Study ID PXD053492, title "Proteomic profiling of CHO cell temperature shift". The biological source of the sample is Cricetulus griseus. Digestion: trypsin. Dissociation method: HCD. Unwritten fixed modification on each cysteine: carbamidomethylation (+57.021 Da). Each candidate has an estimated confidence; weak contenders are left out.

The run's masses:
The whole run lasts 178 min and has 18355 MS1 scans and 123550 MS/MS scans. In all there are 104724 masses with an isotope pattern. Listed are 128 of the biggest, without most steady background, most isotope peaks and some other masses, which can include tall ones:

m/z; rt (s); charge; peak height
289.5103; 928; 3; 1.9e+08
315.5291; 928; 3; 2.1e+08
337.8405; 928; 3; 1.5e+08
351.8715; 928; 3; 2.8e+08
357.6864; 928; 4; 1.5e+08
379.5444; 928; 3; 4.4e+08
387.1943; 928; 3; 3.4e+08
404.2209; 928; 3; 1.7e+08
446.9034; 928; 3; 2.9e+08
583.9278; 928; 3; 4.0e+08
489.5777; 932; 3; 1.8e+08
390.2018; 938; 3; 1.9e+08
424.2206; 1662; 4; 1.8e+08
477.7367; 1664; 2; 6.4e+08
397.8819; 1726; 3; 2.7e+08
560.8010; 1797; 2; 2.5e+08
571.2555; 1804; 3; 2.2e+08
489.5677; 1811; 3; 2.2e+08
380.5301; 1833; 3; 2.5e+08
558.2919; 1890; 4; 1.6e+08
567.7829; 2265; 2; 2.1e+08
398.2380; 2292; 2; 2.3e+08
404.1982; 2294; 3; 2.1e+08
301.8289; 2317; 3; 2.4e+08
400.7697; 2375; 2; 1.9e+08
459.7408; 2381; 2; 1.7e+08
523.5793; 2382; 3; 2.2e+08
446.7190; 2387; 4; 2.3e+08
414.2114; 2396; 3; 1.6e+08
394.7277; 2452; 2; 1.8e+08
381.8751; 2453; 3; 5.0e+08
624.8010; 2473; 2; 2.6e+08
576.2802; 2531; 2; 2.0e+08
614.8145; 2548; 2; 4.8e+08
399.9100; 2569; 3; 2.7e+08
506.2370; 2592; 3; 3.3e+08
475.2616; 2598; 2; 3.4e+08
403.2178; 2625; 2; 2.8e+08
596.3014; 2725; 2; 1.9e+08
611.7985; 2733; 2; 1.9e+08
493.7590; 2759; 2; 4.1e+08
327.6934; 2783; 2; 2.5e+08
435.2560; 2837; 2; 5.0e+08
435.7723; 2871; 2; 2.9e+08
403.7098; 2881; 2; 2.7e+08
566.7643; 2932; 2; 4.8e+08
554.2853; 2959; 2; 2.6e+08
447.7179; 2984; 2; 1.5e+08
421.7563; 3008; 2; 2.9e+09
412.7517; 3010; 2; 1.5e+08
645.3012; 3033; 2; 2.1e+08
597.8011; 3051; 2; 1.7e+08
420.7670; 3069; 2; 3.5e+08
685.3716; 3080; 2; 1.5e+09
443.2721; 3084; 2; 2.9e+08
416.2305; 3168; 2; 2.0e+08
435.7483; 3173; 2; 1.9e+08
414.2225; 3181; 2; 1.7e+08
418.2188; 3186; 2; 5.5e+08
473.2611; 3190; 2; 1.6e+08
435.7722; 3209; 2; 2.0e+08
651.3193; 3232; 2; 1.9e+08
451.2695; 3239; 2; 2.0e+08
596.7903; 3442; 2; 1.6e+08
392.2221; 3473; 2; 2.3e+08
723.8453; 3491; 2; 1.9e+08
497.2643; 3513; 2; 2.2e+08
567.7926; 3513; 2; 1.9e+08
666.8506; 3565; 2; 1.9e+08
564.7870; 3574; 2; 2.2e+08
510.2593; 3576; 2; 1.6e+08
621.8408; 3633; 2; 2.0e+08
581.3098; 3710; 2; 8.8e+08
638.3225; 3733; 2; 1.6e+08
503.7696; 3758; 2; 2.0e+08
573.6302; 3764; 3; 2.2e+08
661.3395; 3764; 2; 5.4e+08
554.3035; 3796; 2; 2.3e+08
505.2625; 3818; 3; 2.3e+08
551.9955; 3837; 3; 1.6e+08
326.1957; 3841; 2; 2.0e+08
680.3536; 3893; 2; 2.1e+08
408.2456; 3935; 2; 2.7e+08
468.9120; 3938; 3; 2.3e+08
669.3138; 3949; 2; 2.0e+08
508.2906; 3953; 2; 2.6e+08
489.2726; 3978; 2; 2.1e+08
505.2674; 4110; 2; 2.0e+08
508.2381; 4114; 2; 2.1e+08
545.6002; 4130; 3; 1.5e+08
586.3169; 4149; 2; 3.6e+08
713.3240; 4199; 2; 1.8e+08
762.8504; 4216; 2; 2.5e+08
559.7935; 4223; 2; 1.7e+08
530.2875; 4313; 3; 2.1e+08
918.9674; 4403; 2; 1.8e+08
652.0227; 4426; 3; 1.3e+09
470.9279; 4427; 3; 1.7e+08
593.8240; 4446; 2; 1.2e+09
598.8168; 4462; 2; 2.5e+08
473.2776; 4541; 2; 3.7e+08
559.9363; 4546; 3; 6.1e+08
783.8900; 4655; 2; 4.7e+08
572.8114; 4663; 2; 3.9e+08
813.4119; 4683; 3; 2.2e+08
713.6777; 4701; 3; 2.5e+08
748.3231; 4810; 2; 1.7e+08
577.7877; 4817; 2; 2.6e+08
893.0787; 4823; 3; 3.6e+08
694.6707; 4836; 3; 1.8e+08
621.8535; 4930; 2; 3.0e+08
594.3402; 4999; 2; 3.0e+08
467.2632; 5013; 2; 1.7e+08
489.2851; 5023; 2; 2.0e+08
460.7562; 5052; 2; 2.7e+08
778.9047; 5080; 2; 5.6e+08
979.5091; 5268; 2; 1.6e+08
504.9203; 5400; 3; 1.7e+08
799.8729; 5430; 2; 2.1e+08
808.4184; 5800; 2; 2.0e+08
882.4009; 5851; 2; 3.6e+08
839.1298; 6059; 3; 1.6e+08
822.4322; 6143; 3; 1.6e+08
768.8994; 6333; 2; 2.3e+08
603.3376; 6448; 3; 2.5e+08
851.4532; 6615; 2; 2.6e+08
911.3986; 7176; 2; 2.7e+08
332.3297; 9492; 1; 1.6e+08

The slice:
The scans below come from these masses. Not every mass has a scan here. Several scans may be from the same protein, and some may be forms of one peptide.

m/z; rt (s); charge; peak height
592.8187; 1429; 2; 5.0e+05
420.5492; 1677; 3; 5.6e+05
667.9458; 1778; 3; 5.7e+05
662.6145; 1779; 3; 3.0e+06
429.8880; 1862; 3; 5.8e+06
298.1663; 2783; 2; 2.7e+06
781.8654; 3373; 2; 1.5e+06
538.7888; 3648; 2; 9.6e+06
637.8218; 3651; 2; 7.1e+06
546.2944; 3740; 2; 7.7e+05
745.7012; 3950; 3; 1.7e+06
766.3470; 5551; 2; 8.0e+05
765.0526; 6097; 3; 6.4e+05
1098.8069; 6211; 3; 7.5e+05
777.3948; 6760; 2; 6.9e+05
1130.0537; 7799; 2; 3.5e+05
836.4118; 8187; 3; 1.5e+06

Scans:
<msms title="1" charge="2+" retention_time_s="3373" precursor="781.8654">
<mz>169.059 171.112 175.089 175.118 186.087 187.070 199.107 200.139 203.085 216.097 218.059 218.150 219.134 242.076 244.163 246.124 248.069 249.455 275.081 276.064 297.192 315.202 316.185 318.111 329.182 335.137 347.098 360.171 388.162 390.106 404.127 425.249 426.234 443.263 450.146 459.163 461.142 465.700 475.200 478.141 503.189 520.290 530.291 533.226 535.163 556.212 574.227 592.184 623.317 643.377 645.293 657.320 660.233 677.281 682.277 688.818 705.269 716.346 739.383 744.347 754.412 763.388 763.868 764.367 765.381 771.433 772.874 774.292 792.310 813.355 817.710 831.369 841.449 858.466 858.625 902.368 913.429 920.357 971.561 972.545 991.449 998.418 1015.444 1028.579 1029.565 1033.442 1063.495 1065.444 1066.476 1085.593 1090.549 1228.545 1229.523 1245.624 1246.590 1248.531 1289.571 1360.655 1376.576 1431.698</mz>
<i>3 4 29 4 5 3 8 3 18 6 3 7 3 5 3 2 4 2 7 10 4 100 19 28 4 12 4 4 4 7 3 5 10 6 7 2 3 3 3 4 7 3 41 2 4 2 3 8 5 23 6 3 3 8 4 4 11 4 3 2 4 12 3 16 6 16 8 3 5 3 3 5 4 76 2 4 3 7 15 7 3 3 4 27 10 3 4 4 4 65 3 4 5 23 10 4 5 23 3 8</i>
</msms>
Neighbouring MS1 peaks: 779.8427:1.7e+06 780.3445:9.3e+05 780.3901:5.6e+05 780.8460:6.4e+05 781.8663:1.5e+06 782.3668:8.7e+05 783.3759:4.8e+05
Fragment assignments:
| m/z | ion |
|---|---|
| 218.15 | y(2)+ |
| 315.20 | y(3)+ |
| 443.26 | y(4)+ |
| 530.29 | y(5)+ |
| 643.38 | y(6)+ |
| 771.43 | y(7)+ |
| 858.47 | y(8)+ |
| 1028.58 | y(10)+ |
| 1085.59 | y(11)+ |
| 1245.62 | y(12)+ |
| 623.32 | y(12)++ |
| 1360.66 | y(13)+ |
| 1431.70 | y(14)+ |
| 716.35 | y(14)++ |
| 203.09 | b(2)+ |
| 318.11 | b(3)+ |
| 478.14 | b(4)+ |
| 535.16 | b(5)+ |
| 592.18 | b(6)+ |
| 705.27 | b(7)+ |
| 920.36 | b(9)+ |
| 1033.44 | b(10)+ |
| 1248.53 | b(12)+ |
| 200.14 | y(2)-H2O+ |
| 297.19 | y(3)-H2O+ |
| 425.25 | y(4)-H2O+ |
| 426.23 | y(4)-NH3+ |
| 754.41 | y(7)-NH3+ |
| 774.29 | b(8)-H2O+ |
| 175.09 | a(2)+ |
| 450.15 | a(4)+ |
| 171.11 | int(GL) |
| 187.07 | int(AD) |
| 216.10 | int(SQ) |
| 218.06 | int(CG) |
| 248.07 | int(DC-CO) |
| 275.08 | int(CGG) |
| 276.06 | int(DC) |
| 329.18 | int(LSQ) |
| 388.16 | int(CGGL) |
| 390.11 | int(DCGG) |
ID: MADCGGLSQISQPAK [75%] or something unlisted [25%]

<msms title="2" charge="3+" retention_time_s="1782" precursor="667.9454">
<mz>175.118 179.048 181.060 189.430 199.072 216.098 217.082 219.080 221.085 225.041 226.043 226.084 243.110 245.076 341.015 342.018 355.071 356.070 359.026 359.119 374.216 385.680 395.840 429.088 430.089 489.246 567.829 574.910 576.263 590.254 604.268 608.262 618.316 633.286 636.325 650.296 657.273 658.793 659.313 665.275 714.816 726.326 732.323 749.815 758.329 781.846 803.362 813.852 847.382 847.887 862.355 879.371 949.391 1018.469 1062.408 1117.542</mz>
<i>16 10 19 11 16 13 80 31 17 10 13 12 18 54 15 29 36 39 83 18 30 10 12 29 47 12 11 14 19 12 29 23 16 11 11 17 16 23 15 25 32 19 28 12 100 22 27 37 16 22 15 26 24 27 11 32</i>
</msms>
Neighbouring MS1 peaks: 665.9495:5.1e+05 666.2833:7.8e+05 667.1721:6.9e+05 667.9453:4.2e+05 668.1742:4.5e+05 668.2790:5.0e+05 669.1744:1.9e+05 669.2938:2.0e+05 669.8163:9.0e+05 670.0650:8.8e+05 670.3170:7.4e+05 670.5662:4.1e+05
Fragment assignments:
| m/z | ion |
|---|---|
| 175.12 | y(1)+ |
| 374.22 | y(3)+ |
| 489.25 | y(4)+ |
| 604.27 | y(5)+ |
| 732.32 | y(6)+ |
| 803.36 | y(7)+ |
| 608.26 | y(10)++ |
| 665.28 | y(11)++ |
| 714.82 | y(12)++ |
| 758.33 | y(13)++ |
| 879.37 | y(15)++ |
| 245.08 | b(2)+ |
| 359.12 | b(3)+ |
| 576.26 | y(10)-CH4SO++ |
| 633.29 | y(11)-CH4SO++ |
| 749.82 | y(13)-NH3++ |
| 813.85 | y(14)-NH3++ |
| 847.38 | y(15)-CH4SO++ |
| 217.08 | a(2)+ |
| 847.89 | y(15)-CH4SO++ M+1 |
ID: DENQSVNHQM[+15.9949]AQDDAQR [99%]
Source protein: Annexin (Anxa7, A0A8C2M2V3)

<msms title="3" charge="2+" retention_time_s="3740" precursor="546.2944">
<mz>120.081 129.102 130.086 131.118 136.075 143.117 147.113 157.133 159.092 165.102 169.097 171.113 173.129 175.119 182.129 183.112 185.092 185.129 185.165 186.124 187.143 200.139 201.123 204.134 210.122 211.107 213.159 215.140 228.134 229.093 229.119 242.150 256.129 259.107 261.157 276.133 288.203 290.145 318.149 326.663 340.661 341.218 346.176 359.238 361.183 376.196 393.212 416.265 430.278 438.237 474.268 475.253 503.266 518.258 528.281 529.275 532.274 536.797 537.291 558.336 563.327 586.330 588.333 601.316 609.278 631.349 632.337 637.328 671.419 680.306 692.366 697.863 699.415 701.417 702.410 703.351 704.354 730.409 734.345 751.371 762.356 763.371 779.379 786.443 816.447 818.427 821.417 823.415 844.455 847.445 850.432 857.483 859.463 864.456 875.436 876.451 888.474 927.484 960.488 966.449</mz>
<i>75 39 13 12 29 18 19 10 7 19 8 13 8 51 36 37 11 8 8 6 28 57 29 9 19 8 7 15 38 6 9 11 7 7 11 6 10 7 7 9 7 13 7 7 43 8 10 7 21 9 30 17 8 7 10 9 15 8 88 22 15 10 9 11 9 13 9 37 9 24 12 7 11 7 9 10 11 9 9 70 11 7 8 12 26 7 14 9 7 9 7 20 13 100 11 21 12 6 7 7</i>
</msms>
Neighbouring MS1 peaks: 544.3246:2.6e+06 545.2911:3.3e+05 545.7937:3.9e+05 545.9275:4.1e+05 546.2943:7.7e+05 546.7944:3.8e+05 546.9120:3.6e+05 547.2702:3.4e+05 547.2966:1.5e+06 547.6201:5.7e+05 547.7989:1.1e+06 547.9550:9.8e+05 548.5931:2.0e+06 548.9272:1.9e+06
Fragment assignments:
| m/z | ion |
|---|---|
| 175.12 | y(1)+ |
| 361.18 | y(3)+ |
| 474.27 | y(4)+ |
| 637.33 | y(5)+ |
| 751.37 | y(6)+ |
| 864.46 | y(7)+ |
| 228.13 | b(2)+ |
| 341.22 | b(3)+ |
| 734.35 | y(6)-NH3+ |
| 210.12 | b(2)-H2O+ |
| 211.11 | b(2)-NH3+ |
| 438.24 | b(4)-NH3+ |
| 200.14 | a(2)+ |
| 537.29 | parent-H2O++ |
| 136.08 | imm. Y |
ID: QVLNYLGER [99%]
Source protein: DNA-directed RNA polymerase subunit beta (Polr1b, A0A8C2M4S2)
Likely co-fragmented peptide: AGQHSQAVADLQAALR, 3+, precursor 545.96. Ions: y(2)+ 288.20, y(3)+ 359.24, y(4)+ 430.28, y(5)+ 558.34, y(6)+ 671.42, b(7)+ 680.31, b(8)+ 779.38, y(7)+ 786.44, y(8)+ 857.48

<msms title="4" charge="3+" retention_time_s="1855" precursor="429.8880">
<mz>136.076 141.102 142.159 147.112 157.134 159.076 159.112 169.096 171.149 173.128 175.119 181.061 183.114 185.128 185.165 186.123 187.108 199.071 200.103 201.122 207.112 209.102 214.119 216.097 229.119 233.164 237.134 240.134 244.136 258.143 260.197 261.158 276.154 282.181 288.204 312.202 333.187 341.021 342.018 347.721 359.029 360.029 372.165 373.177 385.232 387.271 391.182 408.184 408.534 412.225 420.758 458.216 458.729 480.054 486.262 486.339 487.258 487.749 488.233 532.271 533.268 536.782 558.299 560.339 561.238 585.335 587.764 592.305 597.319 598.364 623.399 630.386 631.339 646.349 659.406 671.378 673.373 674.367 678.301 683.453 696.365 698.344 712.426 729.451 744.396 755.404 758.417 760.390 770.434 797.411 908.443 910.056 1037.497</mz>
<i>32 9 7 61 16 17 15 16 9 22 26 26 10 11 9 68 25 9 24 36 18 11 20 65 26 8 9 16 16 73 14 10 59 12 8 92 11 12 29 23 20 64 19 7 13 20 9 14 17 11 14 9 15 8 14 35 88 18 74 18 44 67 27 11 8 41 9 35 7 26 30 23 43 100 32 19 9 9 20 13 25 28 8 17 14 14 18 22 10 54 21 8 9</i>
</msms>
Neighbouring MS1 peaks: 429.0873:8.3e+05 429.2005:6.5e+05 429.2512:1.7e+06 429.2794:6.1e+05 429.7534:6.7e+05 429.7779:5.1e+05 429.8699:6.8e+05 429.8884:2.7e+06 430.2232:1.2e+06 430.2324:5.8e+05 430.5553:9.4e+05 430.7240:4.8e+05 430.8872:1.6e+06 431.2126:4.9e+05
Fragment assignments:
| m/z | ion |
|---|---|
| 147.11 | y(1)+ |
| 276.15 | y(2)+ |
| 391.18 | y(3)+ |
| 488.23 | y(4)+ |
| 536.78 | y(9)++ |
| 216.10 | b(2)+ |
| 258.14 | y(2)-H2O+ |
| 592.31 | y(10)-NH3++ |
| 199.07 | b(2)-NH3+ |
| 486.26 | int(TLRD) |
ID: SQVTLRDPDEK [99%]
Source protein: NADH-cytochrome b5 reductase (LOC100752211, G3H3L4)
Likely co-fragmented peptide: YAHVVLR, 2+, precursor 429.25. Ions: y(1)+ 175.12, y(2)+ 288.20, b(3)+ 372.17, y(3)+ 387.27, y(4)+ 486.34, y(5)+ 623.40

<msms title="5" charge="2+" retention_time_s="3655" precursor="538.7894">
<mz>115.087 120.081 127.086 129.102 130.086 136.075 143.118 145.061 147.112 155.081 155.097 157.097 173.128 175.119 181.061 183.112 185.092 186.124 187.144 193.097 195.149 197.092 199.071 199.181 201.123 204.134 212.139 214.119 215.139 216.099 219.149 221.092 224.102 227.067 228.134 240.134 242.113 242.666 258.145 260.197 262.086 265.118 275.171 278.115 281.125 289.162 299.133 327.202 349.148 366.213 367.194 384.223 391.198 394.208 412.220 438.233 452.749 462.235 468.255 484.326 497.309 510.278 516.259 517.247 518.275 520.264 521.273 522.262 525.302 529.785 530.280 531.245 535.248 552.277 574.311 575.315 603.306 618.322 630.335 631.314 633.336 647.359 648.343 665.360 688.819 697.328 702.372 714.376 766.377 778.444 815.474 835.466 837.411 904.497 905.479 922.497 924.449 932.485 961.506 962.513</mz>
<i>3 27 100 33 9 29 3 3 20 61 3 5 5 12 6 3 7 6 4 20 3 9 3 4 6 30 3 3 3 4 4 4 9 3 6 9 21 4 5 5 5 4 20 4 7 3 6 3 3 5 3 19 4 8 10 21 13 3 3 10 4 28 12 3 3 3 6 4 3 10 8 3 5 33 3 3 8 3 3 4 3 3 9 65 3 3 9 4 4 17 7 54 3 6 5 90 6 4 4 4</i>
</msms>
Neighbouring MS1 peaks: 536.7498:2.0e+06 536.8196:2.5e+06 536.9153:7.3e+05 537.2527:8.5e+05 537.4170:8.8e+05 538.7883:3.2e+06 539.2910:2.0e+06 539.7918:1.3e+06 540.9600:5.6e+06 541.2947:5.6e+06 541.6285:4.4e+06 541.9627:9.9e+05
Fragment assignments:
| m/z | ion |
|---|---|
| 147.11 | y(1)+ |
| 204.13 | y(2)+ |
| 275.17 | y(3)+ |
| 438.23 | y(4)+ |
| 552.28 | y(5)+ |
| 665.36 | y(6)+ |
| 778.44 | y(7)+ |
| 835.47 | y(8)+ |
| 922.50 | y(9)+ |
| 510.28 | y(10)++ |
| 155.08 | b(2)+ |
| 242.11 | b(3)+ |
| 299.13 | b(4)+ |
| 412.22 | b(5)+ |
| 525.30 | b(6)+ |
| 129.10 | y(1)-H2O+ |
| 130.09 | y(1)-NH3+ |
| 186.12 | y(2)-H2O+ |
| 258.15 | y(3)-NH3+ |
| 535.25 | y(5)-NH3+ |
| 452.75 | y(9)-H2O++ |
| 224.10 | b(3)-H2O+ |
| 281.13 | b(4)-H2O+ |
| 394.21 | b(5)-H2O+ |
| 127.09 | a(2)+ |
| 214.12 | a(3)+ |
| 384.22 | a(5)+ |
| 497.31 | a(6)+ |
| 529.79 | parent-H2O++ |
| 530.28 | parent-NH3++ |
| 145.06 | int(SG) |
| 157.10 | int(PS-CO) |
| 185.09 | int(PS) |
| 228.13 | int(LN) |
| 278.12 | int(NY) |
| 349.15 | int(NYA) |
| 391.20 | int(LNY) |
| 462.24 | int(LNYA) |
| 136.08 | imm. Y |
ID: GPSGLLNYAGK [99%]
Source protein: NADH-cytochrome b5 reductase (LOC100752211, G3H3L4)

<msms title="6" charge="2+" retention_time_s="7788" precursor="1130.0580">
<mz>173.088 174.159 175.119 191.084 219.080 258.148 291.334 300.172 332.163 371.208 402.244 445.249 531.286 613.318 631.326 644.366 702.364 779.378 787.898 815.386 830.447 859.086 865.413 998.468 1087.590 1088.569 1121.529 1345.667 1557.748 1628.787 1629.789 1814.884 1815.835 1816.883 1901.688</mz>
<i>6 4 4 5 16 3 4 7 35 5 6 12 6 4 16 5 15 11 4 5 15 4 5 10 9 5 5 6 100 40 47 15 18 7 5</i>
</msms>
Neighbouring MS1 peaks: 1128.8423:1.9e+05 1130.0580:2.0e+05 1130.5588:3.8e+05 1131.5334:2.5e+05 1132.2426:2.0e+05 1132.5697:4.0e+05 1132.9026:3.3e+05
Fragment assignments:
| m/z | ion |
|---|---|
| 175.12 | y(1)+ |
| 402.24 | y(3)+ |
| 531.29 | y(4)+ |
| 644.37 | y(5)+ |
| 830.45 | y(6)+ |
| 1087.59 | y(9)+ |
| 1345.67 | y(11)+ |
| 1557.75 | y(13)+ |
| 779.38 | y(13)++ |
| 1628.79 | y(14)+ |
| 1814.88 | y(15)+ |
| 219.08 | b(2)+ |
| 332.16 | b(3)+ |
| 445.25 | b(4)+ |
| 631.33 | b(5)+ |
| 702.36 | b(6)+ |
| 613.32 | b(5)-H2O+ |
| 191.08 | a(2)+ |
| 1121.53 | parent-NH3++ |
| 300.17 | int(LW) |
| 371.21 | int(LWA) |
| 1629.79 | y(14)+ M+1 |
ID: SMILWAPDEESGIWLEQVR [99%]
Source protein: Elongator complex protein 2 (Elp2, A0A8C2LN87)

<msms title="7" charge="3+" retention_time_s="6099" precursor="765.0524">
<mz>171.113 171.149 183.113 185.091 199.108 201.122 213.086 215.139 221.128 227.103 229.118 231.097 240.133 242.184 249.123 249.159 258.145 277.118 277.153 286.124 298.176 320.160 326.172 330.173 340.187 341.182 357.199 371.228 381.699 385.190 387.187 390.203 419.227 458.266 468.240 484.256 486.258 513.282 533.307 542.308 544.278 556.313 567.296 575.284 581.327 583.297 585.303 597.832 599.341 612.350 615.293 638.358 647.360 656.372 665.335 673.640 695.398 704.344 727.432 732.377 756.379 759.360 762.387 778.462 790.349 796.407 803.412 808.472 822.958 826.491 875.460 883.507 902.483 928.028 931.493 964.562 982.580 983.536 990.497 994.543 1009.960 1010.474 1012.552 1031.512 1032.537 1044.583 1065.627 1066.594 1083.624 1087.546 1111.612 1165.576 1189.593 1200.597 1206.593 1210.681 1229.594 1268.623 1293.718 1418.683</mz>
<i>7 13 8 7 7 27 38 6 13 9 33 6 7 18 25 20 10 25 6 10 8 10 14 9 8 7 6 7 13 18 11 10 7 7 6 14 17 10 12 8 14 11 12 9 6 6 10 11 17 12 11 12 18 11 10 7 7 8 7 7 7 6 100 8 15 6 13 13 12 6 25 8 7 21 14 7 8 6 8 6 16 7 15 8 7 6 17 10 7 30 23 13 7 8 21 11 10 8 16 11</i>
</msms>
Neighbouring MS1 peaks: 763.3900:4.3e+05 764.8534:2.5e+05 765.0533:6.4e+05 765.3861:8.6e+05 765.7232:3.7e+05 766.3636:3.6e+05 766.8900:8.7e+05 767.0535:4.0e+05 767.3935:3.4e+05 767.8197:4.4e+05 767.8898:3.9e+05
Fragment assignments:
| m/z | ion |
|---|---|
| 665.34 | y(6)+ |
| 762.39 | y(7)+ |
| 381.70 | y(7)++ |
| 990.50 | y(9)+ |
| 1087.55 | y(10)+ |
| 544.28 | y(10)++ |
| 277.12 | b(2)+ |
| 390.20 | b(3)+ |
| 875.46 | b(7)+ |
| 1206.59 | b(10)+ |
| 1418.68 | b(12)+ |
| 1031.51 | b(18)++ |
| 1189.59 | b(10)-NH3+ |
| 249.12 | a(2)+ |
| 320.16 | int(TAF) |
| 326.17 | int(PDI) |
| 341.18 | int(KDP) |
| 371.23 | int(LEK) |
| 486.26 | int(LEKD) |
ID: FELLEKDPYAPDIPNTAFGR [90%]
Source protein: Melanoma inhibitory activity protein 2 (LOC100768570, A0A9J7JU02)

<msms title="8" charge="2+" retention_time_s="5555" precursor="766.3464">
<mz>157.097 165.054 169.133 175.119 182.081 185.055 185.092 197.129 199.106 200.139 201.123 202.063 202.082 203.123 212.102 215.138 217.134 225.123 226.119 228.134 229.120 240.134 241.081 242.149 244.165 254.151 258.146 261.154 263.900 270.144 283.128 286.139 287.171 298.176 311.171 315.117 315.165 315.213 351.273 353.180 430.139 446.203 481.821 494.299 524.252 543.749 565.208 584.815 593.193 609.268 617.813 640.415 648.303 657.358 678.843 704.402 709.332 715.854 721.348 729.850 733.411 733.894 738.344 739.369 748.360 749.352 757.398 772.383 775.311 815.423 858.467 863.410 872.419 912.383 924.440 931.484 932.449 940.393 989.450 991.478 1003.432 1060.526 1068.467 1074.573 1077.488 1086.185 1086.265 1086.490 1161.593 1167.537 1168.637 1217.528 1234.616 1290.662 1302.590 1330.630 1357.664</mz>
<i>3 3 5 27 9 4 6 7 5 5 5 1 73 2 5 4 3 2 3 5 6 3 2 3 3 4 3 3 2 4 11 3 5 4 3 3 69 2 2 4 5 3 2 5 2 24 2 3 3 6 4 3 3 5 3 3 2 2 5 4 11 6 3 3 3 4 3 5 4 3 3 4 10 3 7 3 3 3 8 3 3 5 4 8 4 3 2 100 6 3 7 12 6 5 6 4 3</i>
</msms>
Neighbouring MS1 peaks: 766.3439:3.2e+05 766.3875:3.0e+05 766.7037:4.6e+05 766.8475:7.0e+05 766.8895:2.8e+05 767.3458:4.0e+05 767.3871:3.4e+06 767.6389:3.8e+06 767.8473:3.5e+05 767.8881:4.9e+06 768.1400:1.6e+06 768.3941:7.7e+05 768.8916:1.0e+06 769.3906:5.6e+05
Fragment assignments:
| m/z | ion |
|---|---|
| 494.30 | y(4)+ |
| 657.36 | y(5)+ |
| 772.38 | y(6)+ |
| 1086.49 | y(9)+ |
| 543.75 | y(9)++ |
| 1217.53 | y(10)+ |
| 609.27 | y(10)++ |
| 202.08 | b(2)+ |
| 315.17 | b(3)+ |
| 446.20 | b(4)+ |
| 1068.47 | y(9)-H2O+ |
| 185.06 | b(2)-NH3+ |
| 287.17 | a(3)+ |
| 200.14 | int(NL-CO) |
| 201.12 | int(SL) |
| 228.13 | int(NL) |
| 430.14 | int(PGCD) |
ID: SNLMPGCDYSLFK [99%]
Source protein: Eukaryotic translation initiation factor 4E (Eif4e, A0A9J7KDQ3)

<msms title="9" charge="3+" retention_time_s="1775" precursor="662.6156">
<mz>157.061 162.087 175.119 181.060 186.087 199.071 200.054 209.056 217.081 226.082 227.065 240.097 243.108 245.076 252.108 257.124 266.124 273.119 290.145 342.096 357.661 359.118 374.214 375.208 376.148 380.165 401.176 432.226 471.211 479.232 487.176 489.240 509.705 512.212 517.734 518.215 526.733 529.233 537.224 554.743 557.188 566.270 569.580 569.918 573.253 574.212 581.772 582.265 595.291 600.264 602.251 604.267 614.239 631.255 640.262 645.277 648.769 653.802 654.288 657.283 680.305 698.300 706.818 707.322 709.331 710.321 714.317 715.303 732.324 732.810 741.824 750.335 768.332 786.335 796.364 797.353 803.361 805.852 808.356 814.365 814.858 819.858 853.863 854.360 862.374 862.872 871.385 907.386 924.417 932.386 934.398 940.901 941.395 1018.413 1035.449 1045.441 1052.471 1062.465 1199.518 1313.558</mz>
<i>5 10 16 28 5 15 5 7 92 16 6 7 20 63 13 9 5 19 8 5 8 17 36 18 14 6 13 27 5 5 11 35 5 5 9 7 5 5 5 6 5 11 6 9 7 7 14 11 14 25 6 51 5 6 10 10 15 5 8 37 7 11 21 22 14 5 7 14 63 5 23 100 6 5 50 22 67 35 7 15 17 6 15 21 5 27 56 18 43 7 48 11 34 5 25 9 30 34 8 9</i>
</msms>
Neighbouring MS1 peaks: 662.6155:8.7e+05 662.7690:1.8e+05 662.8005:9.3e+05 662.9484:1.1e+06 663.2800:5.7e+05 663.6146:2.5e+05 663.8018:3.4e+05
Compared with scan 2, this peptide measures about 15.99 Da lighter. Recurring here: scan 2's b(2)+, b(3)+, y(1)+, y(3)+, y(4)+, y(5)+, y(6)+ and y(7)+. Shifted by that mass, divided by the ion's charge: that scan's y(10)++ to 600.26, y(11)++ to 657.28, y(12)++ to 706.82, y(13)++ to 750.34, y(15)++ to 871.39.
Fragment assignments:
| m/z | ion |
|---|---|
| 175.12 | y(1)+ |
| 374.21 | y(3)+ |
| 489.24 | y(4)+ |
| 604.27 | y(5)+ |
| 732.32 | y(6)+ |
| 803.36 | y(7)+ |
| 934.40 | y(8)+ |
| 1062.47 | y(9)+ |
| 1199.52 | y(10)+ |
| 600.26 | y(10)++ |
| 1313.56 | y(11)+ |
| 657.28 | y(11)++ |
| 706.82 | y(12)++ |
| 750.34 | y(13)++ |
| 814.37 | y(14)++ |
| 871.39 | y(15)++ |
| 245.08 | b(2)+ |
| 359.12 | b(3)+ |
| 487.18 | b(4)+ |
| 574.21 | b(5)+ |
| 714.32 | y(6)-H2O+ |
| 715.30 | y(6)-NH3+ |
| 357.66 | y(6)-H2O++ |
| 786.34 | y(7)-NH3+ |
| 1045.44 | y(9)-NH3+ |
| 648.77 | y(11)-NH3++ |
| 698.30 | y(12)-NH3++ |
| 741.82 | y(13)-NH3++ |
| 805.85 | y(14)-NH3++ |
| 862.37 | y(15)-H2O++ |
| 862.87 | y(15)-NH3++ |
| 227.07 | b(2)-H2O+ |
| 342.10 | b(3)-NH3+ |
| 217.08 | a(2)+ |
| 243.11 | int(NQ) |
| 252.11 | int(NH) |
| 266.12 | int(HQ) |
| 380.17 | int(NHQ) |
| 479.23 | int(VNHQ) |
| 707.32 | y(12)++ M+1 |
ID: DENQSVNHQMAQDDAQR [99%]
Source protein: Annexin (Anxa7, A0A8C2M2V3)

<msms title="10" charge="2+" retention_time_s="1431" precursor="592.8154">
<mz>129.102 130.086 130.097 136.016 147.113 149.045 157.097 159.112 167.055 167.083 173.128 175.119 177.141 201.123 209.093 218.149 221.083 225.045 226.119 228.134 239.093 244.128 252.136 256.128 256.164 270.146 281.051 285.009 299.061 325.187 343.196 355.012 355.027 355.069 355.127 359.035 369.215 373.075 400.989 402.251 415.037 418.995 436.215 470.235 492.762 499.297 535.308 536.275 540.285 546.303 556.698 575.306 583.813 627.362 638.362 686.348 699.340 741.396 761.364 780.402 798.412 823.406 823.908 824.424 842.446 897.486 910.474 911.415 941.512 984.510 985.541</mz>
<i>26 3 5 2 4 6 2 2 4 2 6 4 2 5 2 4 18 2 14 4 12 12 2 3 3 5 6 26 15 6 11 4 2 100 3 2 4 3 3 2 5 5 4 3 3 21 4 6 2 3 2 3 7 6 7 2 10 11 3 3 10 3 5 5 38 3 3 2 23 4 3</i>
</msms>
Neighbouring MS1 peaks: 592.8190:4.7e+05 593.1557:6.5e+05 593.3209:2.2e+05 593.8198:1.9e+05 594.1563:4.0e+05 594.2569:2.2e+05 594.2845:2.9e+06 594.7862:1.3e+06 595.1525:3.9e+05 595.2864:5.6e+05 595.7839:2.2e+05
Fragment assignments:
| m/z | ion |
|---|---|
| 175.12 | y(1)+ |
| 499.30 | y(5)+ |
| 627.36 | y(6)+ |
| 741.40 | y(7)+ |
| 842.45 | y(8)+ |
| 941.51 | y(9)+ |
| 535.31 | y(10)++ |
| 244.13 | b(2)+ |
| 343.20 | b(3)+ |
| 686.35 | b(6)+ |
| 226.12 | b(2)-H2O+ |
| 325.19 | b(3)-H2O+ |
| 583.81 | parent-H2O++ |
| 228.13 | int(IGG) |
ID: DKVTNQPIGGR [90%]
Source protein: DNA-directed RNA polymerase subunit beta (Polr1b, A0A8C2M4S2)
Likely co-fragmented peptide: LSSVVTQHDAK, 2+, precursor 592.82. Ions: y(1)+ 147.11, b(2)+ 201.12, y(2)+ 218.15, y(4)+ 470.24, y(6)+ 699.34, y(7)+ 798.41, y(9)+ 984.51

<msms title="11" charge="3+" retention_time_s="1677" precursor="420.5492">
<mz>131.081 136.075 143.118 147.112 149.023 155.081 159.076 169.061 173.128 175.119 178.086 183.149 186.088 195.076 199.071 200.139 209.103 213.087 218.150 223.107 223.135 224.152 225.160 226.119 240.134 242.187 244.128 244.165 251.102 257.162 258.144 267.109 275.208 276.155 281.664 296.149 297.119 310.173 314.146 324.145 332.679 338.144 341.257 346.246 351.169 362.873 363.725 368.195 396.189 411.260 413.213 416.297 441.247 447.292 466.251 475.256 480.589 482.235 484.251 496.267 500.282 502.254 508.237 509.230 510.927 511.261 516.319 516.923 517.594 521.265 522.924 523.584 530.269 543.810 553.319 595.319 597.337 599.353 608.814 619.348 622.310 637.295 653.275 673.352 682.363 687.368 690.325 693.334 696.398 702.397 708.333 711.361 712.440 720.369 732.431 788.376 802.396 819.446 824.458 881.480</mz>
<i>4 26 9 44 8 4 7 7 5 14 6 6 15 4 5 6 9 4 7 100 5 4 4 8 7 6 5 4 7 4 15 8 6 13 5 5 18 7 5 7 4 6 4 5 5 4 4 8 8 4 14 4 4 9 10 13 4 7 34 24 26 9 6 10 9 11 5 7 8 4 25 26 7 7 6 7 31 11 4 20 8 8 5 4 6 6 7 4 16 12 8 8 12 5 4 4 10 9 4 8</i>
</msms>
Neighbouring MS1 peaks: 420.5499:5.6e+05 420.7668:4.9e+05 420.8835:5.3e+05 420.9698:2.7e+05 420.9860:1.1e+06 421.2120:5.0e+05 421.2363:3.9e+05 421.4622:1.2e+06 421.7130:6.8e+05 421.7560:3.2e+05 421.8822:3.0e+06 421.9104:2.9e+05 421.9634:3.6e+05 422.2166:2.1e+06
Fragment assignments:
| m/z | ion |
|---|---|
| 147.11 | y(1)+ |
| 276.16 | y(2)+ |
| 413.21 | y(3)+ |
| 484.25 | y(4)+ |
| 597.34 | y(5)+ |
| 696.40 | y(6)+ |
| 824.46 | y(7)+ |
| 881.48 | y(8)+ |
| 441.25 | y(8)++ |
| 251.10 | b(2)+ |
| 258.14 | y(2)-H2O+ |
| 396.19 | y(3)-NH3+ |
| 496.27 | y(9)-H2O++ |
| 223.11 | a(2)+ |
| 351.17 | a(3)+ |
| 314.15 | int(QGQ) |
| 338.14 | int(AHE) |
| 136.08 | imm. Y |
ID: SYQGQVIAHEK [99%]
Source protein: Melanoma inhibitory activity protein 2 (LOC100768570, A0A9J7JU02)

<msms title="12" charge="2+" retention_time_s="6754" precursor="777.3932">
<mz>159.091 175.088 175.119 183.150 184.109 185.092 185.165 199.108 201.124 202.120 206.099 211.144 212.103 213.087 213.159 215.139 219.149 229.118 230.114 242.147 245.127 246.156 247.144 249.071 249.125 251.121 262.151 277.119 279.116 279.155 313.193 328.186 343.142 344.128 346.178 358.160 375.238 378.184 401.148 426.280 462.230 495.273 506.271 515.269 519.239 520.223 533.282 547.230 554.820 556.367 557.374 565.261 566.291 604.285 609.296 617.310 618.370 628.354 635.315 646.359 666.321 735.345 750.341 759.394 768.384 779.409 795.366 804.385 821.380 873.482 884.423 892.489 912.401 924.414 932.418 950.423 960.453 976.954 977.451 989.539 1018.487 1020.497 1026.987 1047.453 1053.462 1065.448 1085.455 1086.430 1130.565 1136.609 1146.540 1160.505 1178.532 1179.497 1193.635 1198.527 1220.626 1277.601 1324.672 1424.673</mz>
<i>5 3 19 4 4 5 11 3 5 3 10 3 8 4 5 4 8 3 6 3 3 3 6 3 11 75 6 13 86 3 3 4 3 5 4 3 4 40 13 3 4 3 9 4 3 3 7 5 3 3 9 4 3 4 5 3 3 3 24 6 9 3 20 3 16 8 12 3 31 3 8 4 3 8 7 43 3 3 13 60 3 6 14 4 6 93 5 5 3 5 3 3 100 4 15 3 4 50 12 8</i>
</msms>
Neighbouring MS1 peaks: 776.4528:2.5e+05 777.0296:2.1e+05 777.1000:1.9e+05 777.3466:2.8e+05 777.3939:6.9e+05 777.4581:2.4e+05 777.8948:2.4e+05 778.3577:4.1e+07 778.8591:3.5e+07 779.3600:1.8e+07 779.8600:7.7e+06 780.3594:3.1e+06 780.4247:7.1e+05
Fragment assignments:
| m/z | ion |
|---|---|
| 175.12 | y(1)+ |
| 666.32 | y(5)+ |
| 779.41 | y(6)+ |
| 892.49 | y(7)+ |
| 989.54 | y(8)+ |
| 495.27 | y(8)++ |
| 1136.61 | y(9)+ |
| 1193.64 | y(10)+ |
| 1324.67 | y(11)+ |
| 230.11 | b(2)+ |
| 212.10 | b(2)-H2O+ |
| 213.09 | b(2)-NH3+ |
| 343.14 | b(3)-H2O+ |
| 344.13 | b(3)-NH3+ |
| 401.15 | b(4)-NH3+ |
| 547.23 | b(5)-H2O+ |
| 202.12 | a(2)+ |
| 768.38 | parent-H2O++ |
ID: QTMGFPLLTFQDR [99%]
Source protein: DNA-directed RNA polymerase subunit beta (Polr1b, A0A8C2M4S2)
Likely co-fragmented peptide: MFVLDEADEMLSR, 2+, precursor 778.36. Ions: y(2)+ 262.15, b(2)+ 279.12, y(3)+ 375.24, b(3)+ 378.18, y(5)+ 635.32, y(6)+ 750.34, y(7)+ 821.38, y(8)+ 950.42, y(9)+ 1065.45, y(10)+ 1178.53, y(11)+ 1277.60, y(12)+ 1424.67

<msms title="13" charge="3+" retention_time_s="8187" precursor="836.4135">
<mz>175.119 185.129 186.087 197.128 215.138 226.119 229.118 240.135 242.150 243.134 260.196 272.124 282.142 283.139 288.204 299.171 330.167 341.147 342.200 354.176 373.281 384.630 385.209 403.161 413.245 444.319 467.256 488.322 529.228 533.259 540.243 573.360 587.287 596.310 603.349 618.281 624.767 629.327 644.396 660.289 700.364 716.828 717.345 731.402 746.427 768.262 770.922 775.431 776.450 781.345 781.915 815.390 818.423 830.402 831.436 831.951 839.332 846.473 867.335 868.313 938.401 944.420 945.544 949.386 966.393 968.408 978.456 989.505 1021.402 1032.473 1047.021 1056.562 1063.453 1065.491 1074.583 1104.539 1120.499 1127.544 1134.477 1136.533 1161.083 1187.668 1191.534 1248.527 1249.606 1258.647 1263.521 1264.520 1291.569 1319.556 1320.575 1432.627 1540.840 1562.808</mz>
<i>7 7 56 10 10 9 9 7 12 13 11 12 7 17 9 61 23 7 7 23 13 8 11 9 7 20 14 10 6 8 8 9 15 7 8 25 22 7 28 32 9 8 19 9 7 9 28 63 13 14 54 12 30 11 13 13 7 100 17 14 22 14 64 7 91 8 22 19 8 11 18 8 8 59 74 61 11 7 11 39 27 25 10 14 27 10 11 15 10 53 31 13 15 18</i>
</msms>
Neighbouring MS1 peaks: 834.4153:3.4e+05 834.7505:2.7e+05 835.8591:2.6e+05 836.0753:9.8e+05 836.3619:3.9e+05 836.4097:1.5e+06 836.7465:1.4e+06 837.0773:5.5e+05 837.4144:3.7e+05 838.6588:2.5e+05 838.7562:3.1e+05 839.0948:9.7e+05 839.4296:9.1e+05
Fragment assignments:
| m/z | ion |
|---|---|
| 175.12 | y(1)+ |
| 288.20 | y(2)+ |
| 488.32 | y(4)+ |
| 603.35 | y(5)+ |
| 731.40 | y(6)+ |
| 818.42 | y(7)+ |
| 978.46 | y(8)+ |
| 1065.49 | y(9)+ |
| 533.26 | y(9)++ |
| 1136.53 | y(10)+ |
| 1249.61 | y(11)+ |
| 272.12 | b(3)+ |
| 660.29 | b(6)+ |
| 830.40 | b(8)+ |
| 1032.47 | b(10)+ |
| 1258.65 | b(12)+ |
| 1127.54 | b(11)-H2O+ |
ID: GVDWTTIGSDLLLASCSQDSLIR [99%]
Source protein: Elongator complex protein 2 (Elp2, A0A8C2LN87)

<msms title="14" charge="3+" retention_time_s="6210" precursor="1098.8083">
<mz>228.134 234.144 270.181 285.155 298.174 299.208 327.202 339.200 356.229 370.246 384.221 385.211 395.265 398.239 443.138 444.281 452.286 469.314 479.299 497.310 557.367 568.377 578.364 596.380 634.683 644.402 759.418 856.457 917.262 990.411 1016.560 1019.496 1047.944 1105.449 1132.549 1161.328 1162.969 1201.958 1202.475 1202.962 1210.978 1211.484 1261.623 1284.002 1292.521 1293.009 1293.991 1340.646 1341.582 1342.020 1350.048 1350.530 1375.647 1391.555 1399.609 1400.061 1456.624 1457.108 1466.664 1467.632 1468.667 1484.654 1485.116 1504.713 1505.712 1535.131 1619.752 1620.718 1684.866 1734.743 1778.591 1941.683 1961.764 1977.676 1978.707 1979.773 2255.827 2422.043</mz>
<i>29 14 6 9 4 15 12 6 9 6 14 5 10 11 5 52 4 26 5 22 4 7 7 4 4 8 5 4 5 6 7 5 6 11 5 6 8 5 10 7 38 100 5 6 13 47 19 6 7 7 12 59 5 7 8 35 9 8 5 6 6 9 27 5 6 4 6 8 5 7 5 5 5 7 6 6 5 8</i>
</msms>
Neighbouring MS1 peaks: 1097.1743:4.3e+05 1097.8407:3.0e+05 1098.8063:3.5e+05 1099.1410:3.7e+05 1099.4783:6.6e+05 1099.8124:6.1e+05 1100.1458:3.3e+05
Fragment assignments:
| m/z | ion |
|---|---|
| 234.14 | y(2)+ |
| 444.28 | y(4)+ |
| 557.37 | y(5)+ |
| 644.40 | y(6)+ |
| 759.42 | y(7)+ |
| 1016.56 | y(9)+ |
| 1375.65 | y(12)+ |
| 1504.71 | y(13)+ |
| 1619.75 | y(14)+ |
| 1734.74 | y(15)+ |
| 1210.98 | y(21)++ |
| 1292.52 | y(22)++ |
| 1350.05 | y(23)++ |
| 228.13 | b(3)+ |
| 327.20 | b(4)+ |
| 384.22 | b(5)+ |
| 497.31 | b(6)+ |
| 596.38 | b(7)+ |
| 270.18 | y(5)-H2O++ |
| 1961.76 | y(17)-NH3+ |
| 1201.96 | y(21)-H2O++ |
| 1202.48 | y(21)-NH3++ |
| 1284.00 | y(22)-NH3++ |
| 479.30 | b(6)-H2O+ |
| 578.36 | b(7)-H2O+ |
| 856.46 | b(9)-H2O+ |
| 299.21 | a(4)+ |
| 356.23 | a(5)+ |
| 469.31 | a(6)+ |
| 568.38 | a(7)+ |
| 298.17 | int(SLP) |
| 443.14 | int(PDDD) |
| 1211.48 | y(21)++ M+1 |
| 1505.71 | y(13)+ M+1 |
ID: GGLVGLVDYPDDDEDDDEDEDKEDSLPLSK [99%]
Source protein: SMEK homolog 1 (Ppp4r3a, A0A9J7G324)

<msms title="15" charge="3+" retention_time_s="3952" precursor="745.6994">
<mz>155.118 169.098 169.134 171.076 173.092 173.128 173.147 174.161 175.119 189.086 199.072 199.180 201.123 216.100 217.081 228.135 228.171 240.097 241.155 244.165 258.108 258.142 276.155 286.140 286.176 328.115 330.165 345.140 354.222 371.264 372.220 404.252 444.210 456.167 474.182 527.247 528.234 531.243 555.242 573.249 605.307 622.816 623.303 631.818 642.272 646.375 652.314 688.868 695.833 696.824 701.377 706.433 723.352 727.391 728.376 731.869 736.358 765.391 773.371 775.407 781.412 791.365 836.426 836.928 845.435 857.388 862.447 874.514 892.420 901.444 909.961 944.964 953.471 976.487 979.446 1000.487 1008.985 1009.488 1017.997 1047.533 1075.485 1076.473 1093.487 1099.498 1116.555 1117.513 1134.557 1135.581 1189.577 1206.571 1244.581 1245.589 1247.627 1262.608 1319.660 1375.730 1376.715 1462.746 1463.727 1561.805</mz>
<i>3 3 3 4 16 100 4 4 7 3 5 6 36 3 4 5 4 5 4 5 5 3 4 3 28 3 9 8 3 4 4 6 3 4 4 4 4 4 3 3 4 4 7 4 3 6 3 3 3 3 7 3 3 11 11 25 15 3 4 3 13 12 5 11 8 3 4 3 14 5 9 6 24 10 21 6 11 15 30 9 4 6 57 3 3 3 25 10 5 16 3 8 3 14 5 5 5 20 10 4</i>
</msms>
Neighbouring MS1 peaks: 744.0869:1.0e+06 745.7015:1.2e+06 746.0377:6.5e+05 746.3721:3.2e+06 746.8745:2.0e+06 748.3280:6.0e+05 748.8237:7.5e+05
Fragment assignments:
| m/z | ion |
|---|---|
| 276.16 | y(2)+ |
| 404.25 | y(3)+ |
| 646.38 | y(5)+ |
| 775.41 | y(6)+ |
| 862.45 | y(7)+ |
| 976.49 | y(8)+ |
| 1047.53 | y(9)+ |
| 1134.56 | y(10)+ |
| 1262.61 | y(11)+ |
| 631.82 | y(11)++ |
| 1375.73 | y(12)+ |
| 1462.75 | y(13)+ |
| 731.87 | y(13)++ |
| 1561.81 | y(14)+ |
| 781.41 | y(14)++ |
| 845.44 | y(15)++ |
| 909.96 | y(16)++ |
| 953.47 | y(17)++ |
| 1018.00 | y(18)++ |
| 201.12 | b(2)+ |
| 330.17 | b(3)+ |
| 773.37 | b(7)+ |
| 258.14 | y(2)-H2O+ |
| 1116.56 | y(10)-H2O+ |
| 1245.59 | y(11)-NH3+ |
| 622.82 | y(11)-H2O++ |
| 623.30 | y(11)-NH3++ |
| 723.35 | y(13)-NH3++ |
| 836.43 | y(15)-H2O++ |
| 836.93 | y(15)-NH3++ |
| 901.44 | y(16)-NH3++ |
| 944.96 | y(17)-NH3++ |
| 1008.99 | y(18)-H2O++ |
| 1009.49 | y(18)-NH3++ |
| 528.23 | b(5)-H2O+ |
| 173.13 | a(2)+ |
| 189.09 | int(ES-CO) |
| 199.07 | int(ES-H2O) |
| 216.10 | int(QS) |
| 217.08 | int(ES) |
| 228.14 | int(QV) |
| 240.10 | int(EQ-H2O) |
| 258.11 | int(EQ) |
| 345.14 | int(SEQ) |
| 444.21 | int(SEQV) |
| 474.18 | int(ESEQ) |
ID: SLESEQVSLQSANSELEKEK [99%]
Source protein: Melanoma inhibitory activity protein 2 (LOC100768570, A0A9J7JU02)
Likely co-fragmented peptide: TALINSTGEEVAMR, 2+, precursor 746.37. Ions: b(2)+ 173.09, y(1)+ 175.12, b(3)+ 286.18, y(5)+ 605.31, b(7)+ 701.38, y(7)+ 791.37, y(8)+ 892.42, y(9)+ 979.45, y(10)+ 1093.49, y(11)+ 1206.57, y(12)+ 1319.66

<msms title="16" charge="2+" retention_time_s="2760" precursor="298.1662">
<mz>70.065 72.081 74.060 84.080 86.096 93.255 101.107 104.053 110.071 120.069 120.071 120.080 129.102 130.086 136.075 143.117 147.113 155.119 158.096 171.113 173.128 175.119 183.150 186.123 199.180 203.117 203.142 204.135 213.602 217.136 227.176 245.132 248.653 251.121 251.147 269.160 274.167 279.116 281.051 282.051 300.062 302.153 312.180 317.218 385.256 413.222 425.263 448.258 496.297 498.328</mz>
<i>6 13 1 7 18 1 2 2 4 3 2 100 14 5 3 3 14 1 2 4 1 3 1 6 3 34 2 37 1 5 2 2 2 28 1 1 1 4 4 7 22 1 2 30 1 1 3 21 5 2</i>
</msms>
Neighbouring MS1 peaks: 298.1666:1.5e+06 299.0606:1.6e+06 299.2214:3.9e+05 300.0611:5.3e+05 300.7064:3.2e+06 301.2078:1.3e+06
Fragment assignments: none made
ID: no reliable match

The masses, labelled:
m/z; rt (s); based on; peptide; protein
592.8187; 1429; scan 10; DKVTNQPIGGR; Polr1b
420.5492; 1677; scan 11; SYQGQVIAHEK; Melanoma inhibitory activity protein 2 (A0A9J7JU02)
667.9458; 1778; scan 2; DENQSVNHQM[+15.9949]AQDDAQR; Anxa7
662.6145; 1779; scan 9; DENQSVNHQMAQDDAQR; Anxa7
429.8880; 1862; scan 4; SQVTLRDPDEK; NADH-cytochrome b5 reductase (G3H3L4)
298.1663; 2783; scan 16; unknown; -
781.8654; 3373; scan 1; MADCGGLSQISQPAK (uncertain); -
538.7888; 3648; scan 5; GPSGLLNYAGK; NADH-cytochrome b5 reductase (G3H3L4)
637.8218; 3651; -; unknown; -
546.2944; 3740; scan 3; QVLNYLGER; Polr1b
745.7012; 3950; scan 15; SLESEQVSLQSANSELEKEK; Melanoma inhibitory activity protein 2 (A0A9J7JU02)
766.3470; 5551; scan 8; SNLMPGCDYSLFK; Eif4e
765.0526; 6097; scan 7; FELLEKDPYAPDIPNTAFGR; Melanoma inhibitory activity protein 2 (A0A9J7JU02)
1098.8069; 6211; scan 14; GGLVGLVDYPDDDEDDDEDEDKEDSLPLSK; Ppp4r3a
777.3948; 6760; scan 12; QTMGFPLLTFQDR; Polr1b
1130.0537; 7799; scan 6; SMILWAPDEESGIWLEQVR; Elp2
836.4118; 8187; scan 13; GVDWTTIGSDLLLASCSQDSLIR; Elp2

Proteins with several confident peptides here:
- Scans 3, 10 and 12: 3 peptides of DNA-directed RNA polymerase subunit beta (Polr1b, A0A8C2M4S2). These scans cover residues 299-307, 694-706 and 1019-1029 of its 1135 residues.
- Scans 4 and 5: 2 peptides of NADH-cytochrome b5 reductase (LOC100752211, G3H3L4). These scans cover residues 36-46 and 148-158 of its 305 residues.
- Scans 6 and 13: 2 peptides of Elongator complex protein 2 (Elp2, A0A8C2LN87). These scans cover residues 212-234 and 314-332 of its 833 residues.
- Scans 7, 11 and 15: 3 peptides of Melanoma inhibitory activity protein 2 (LOC100768570, A0A9J7JU02). These scans cover residues 964-983, 1056-1066 and 1103-1122 of its 1371 residues.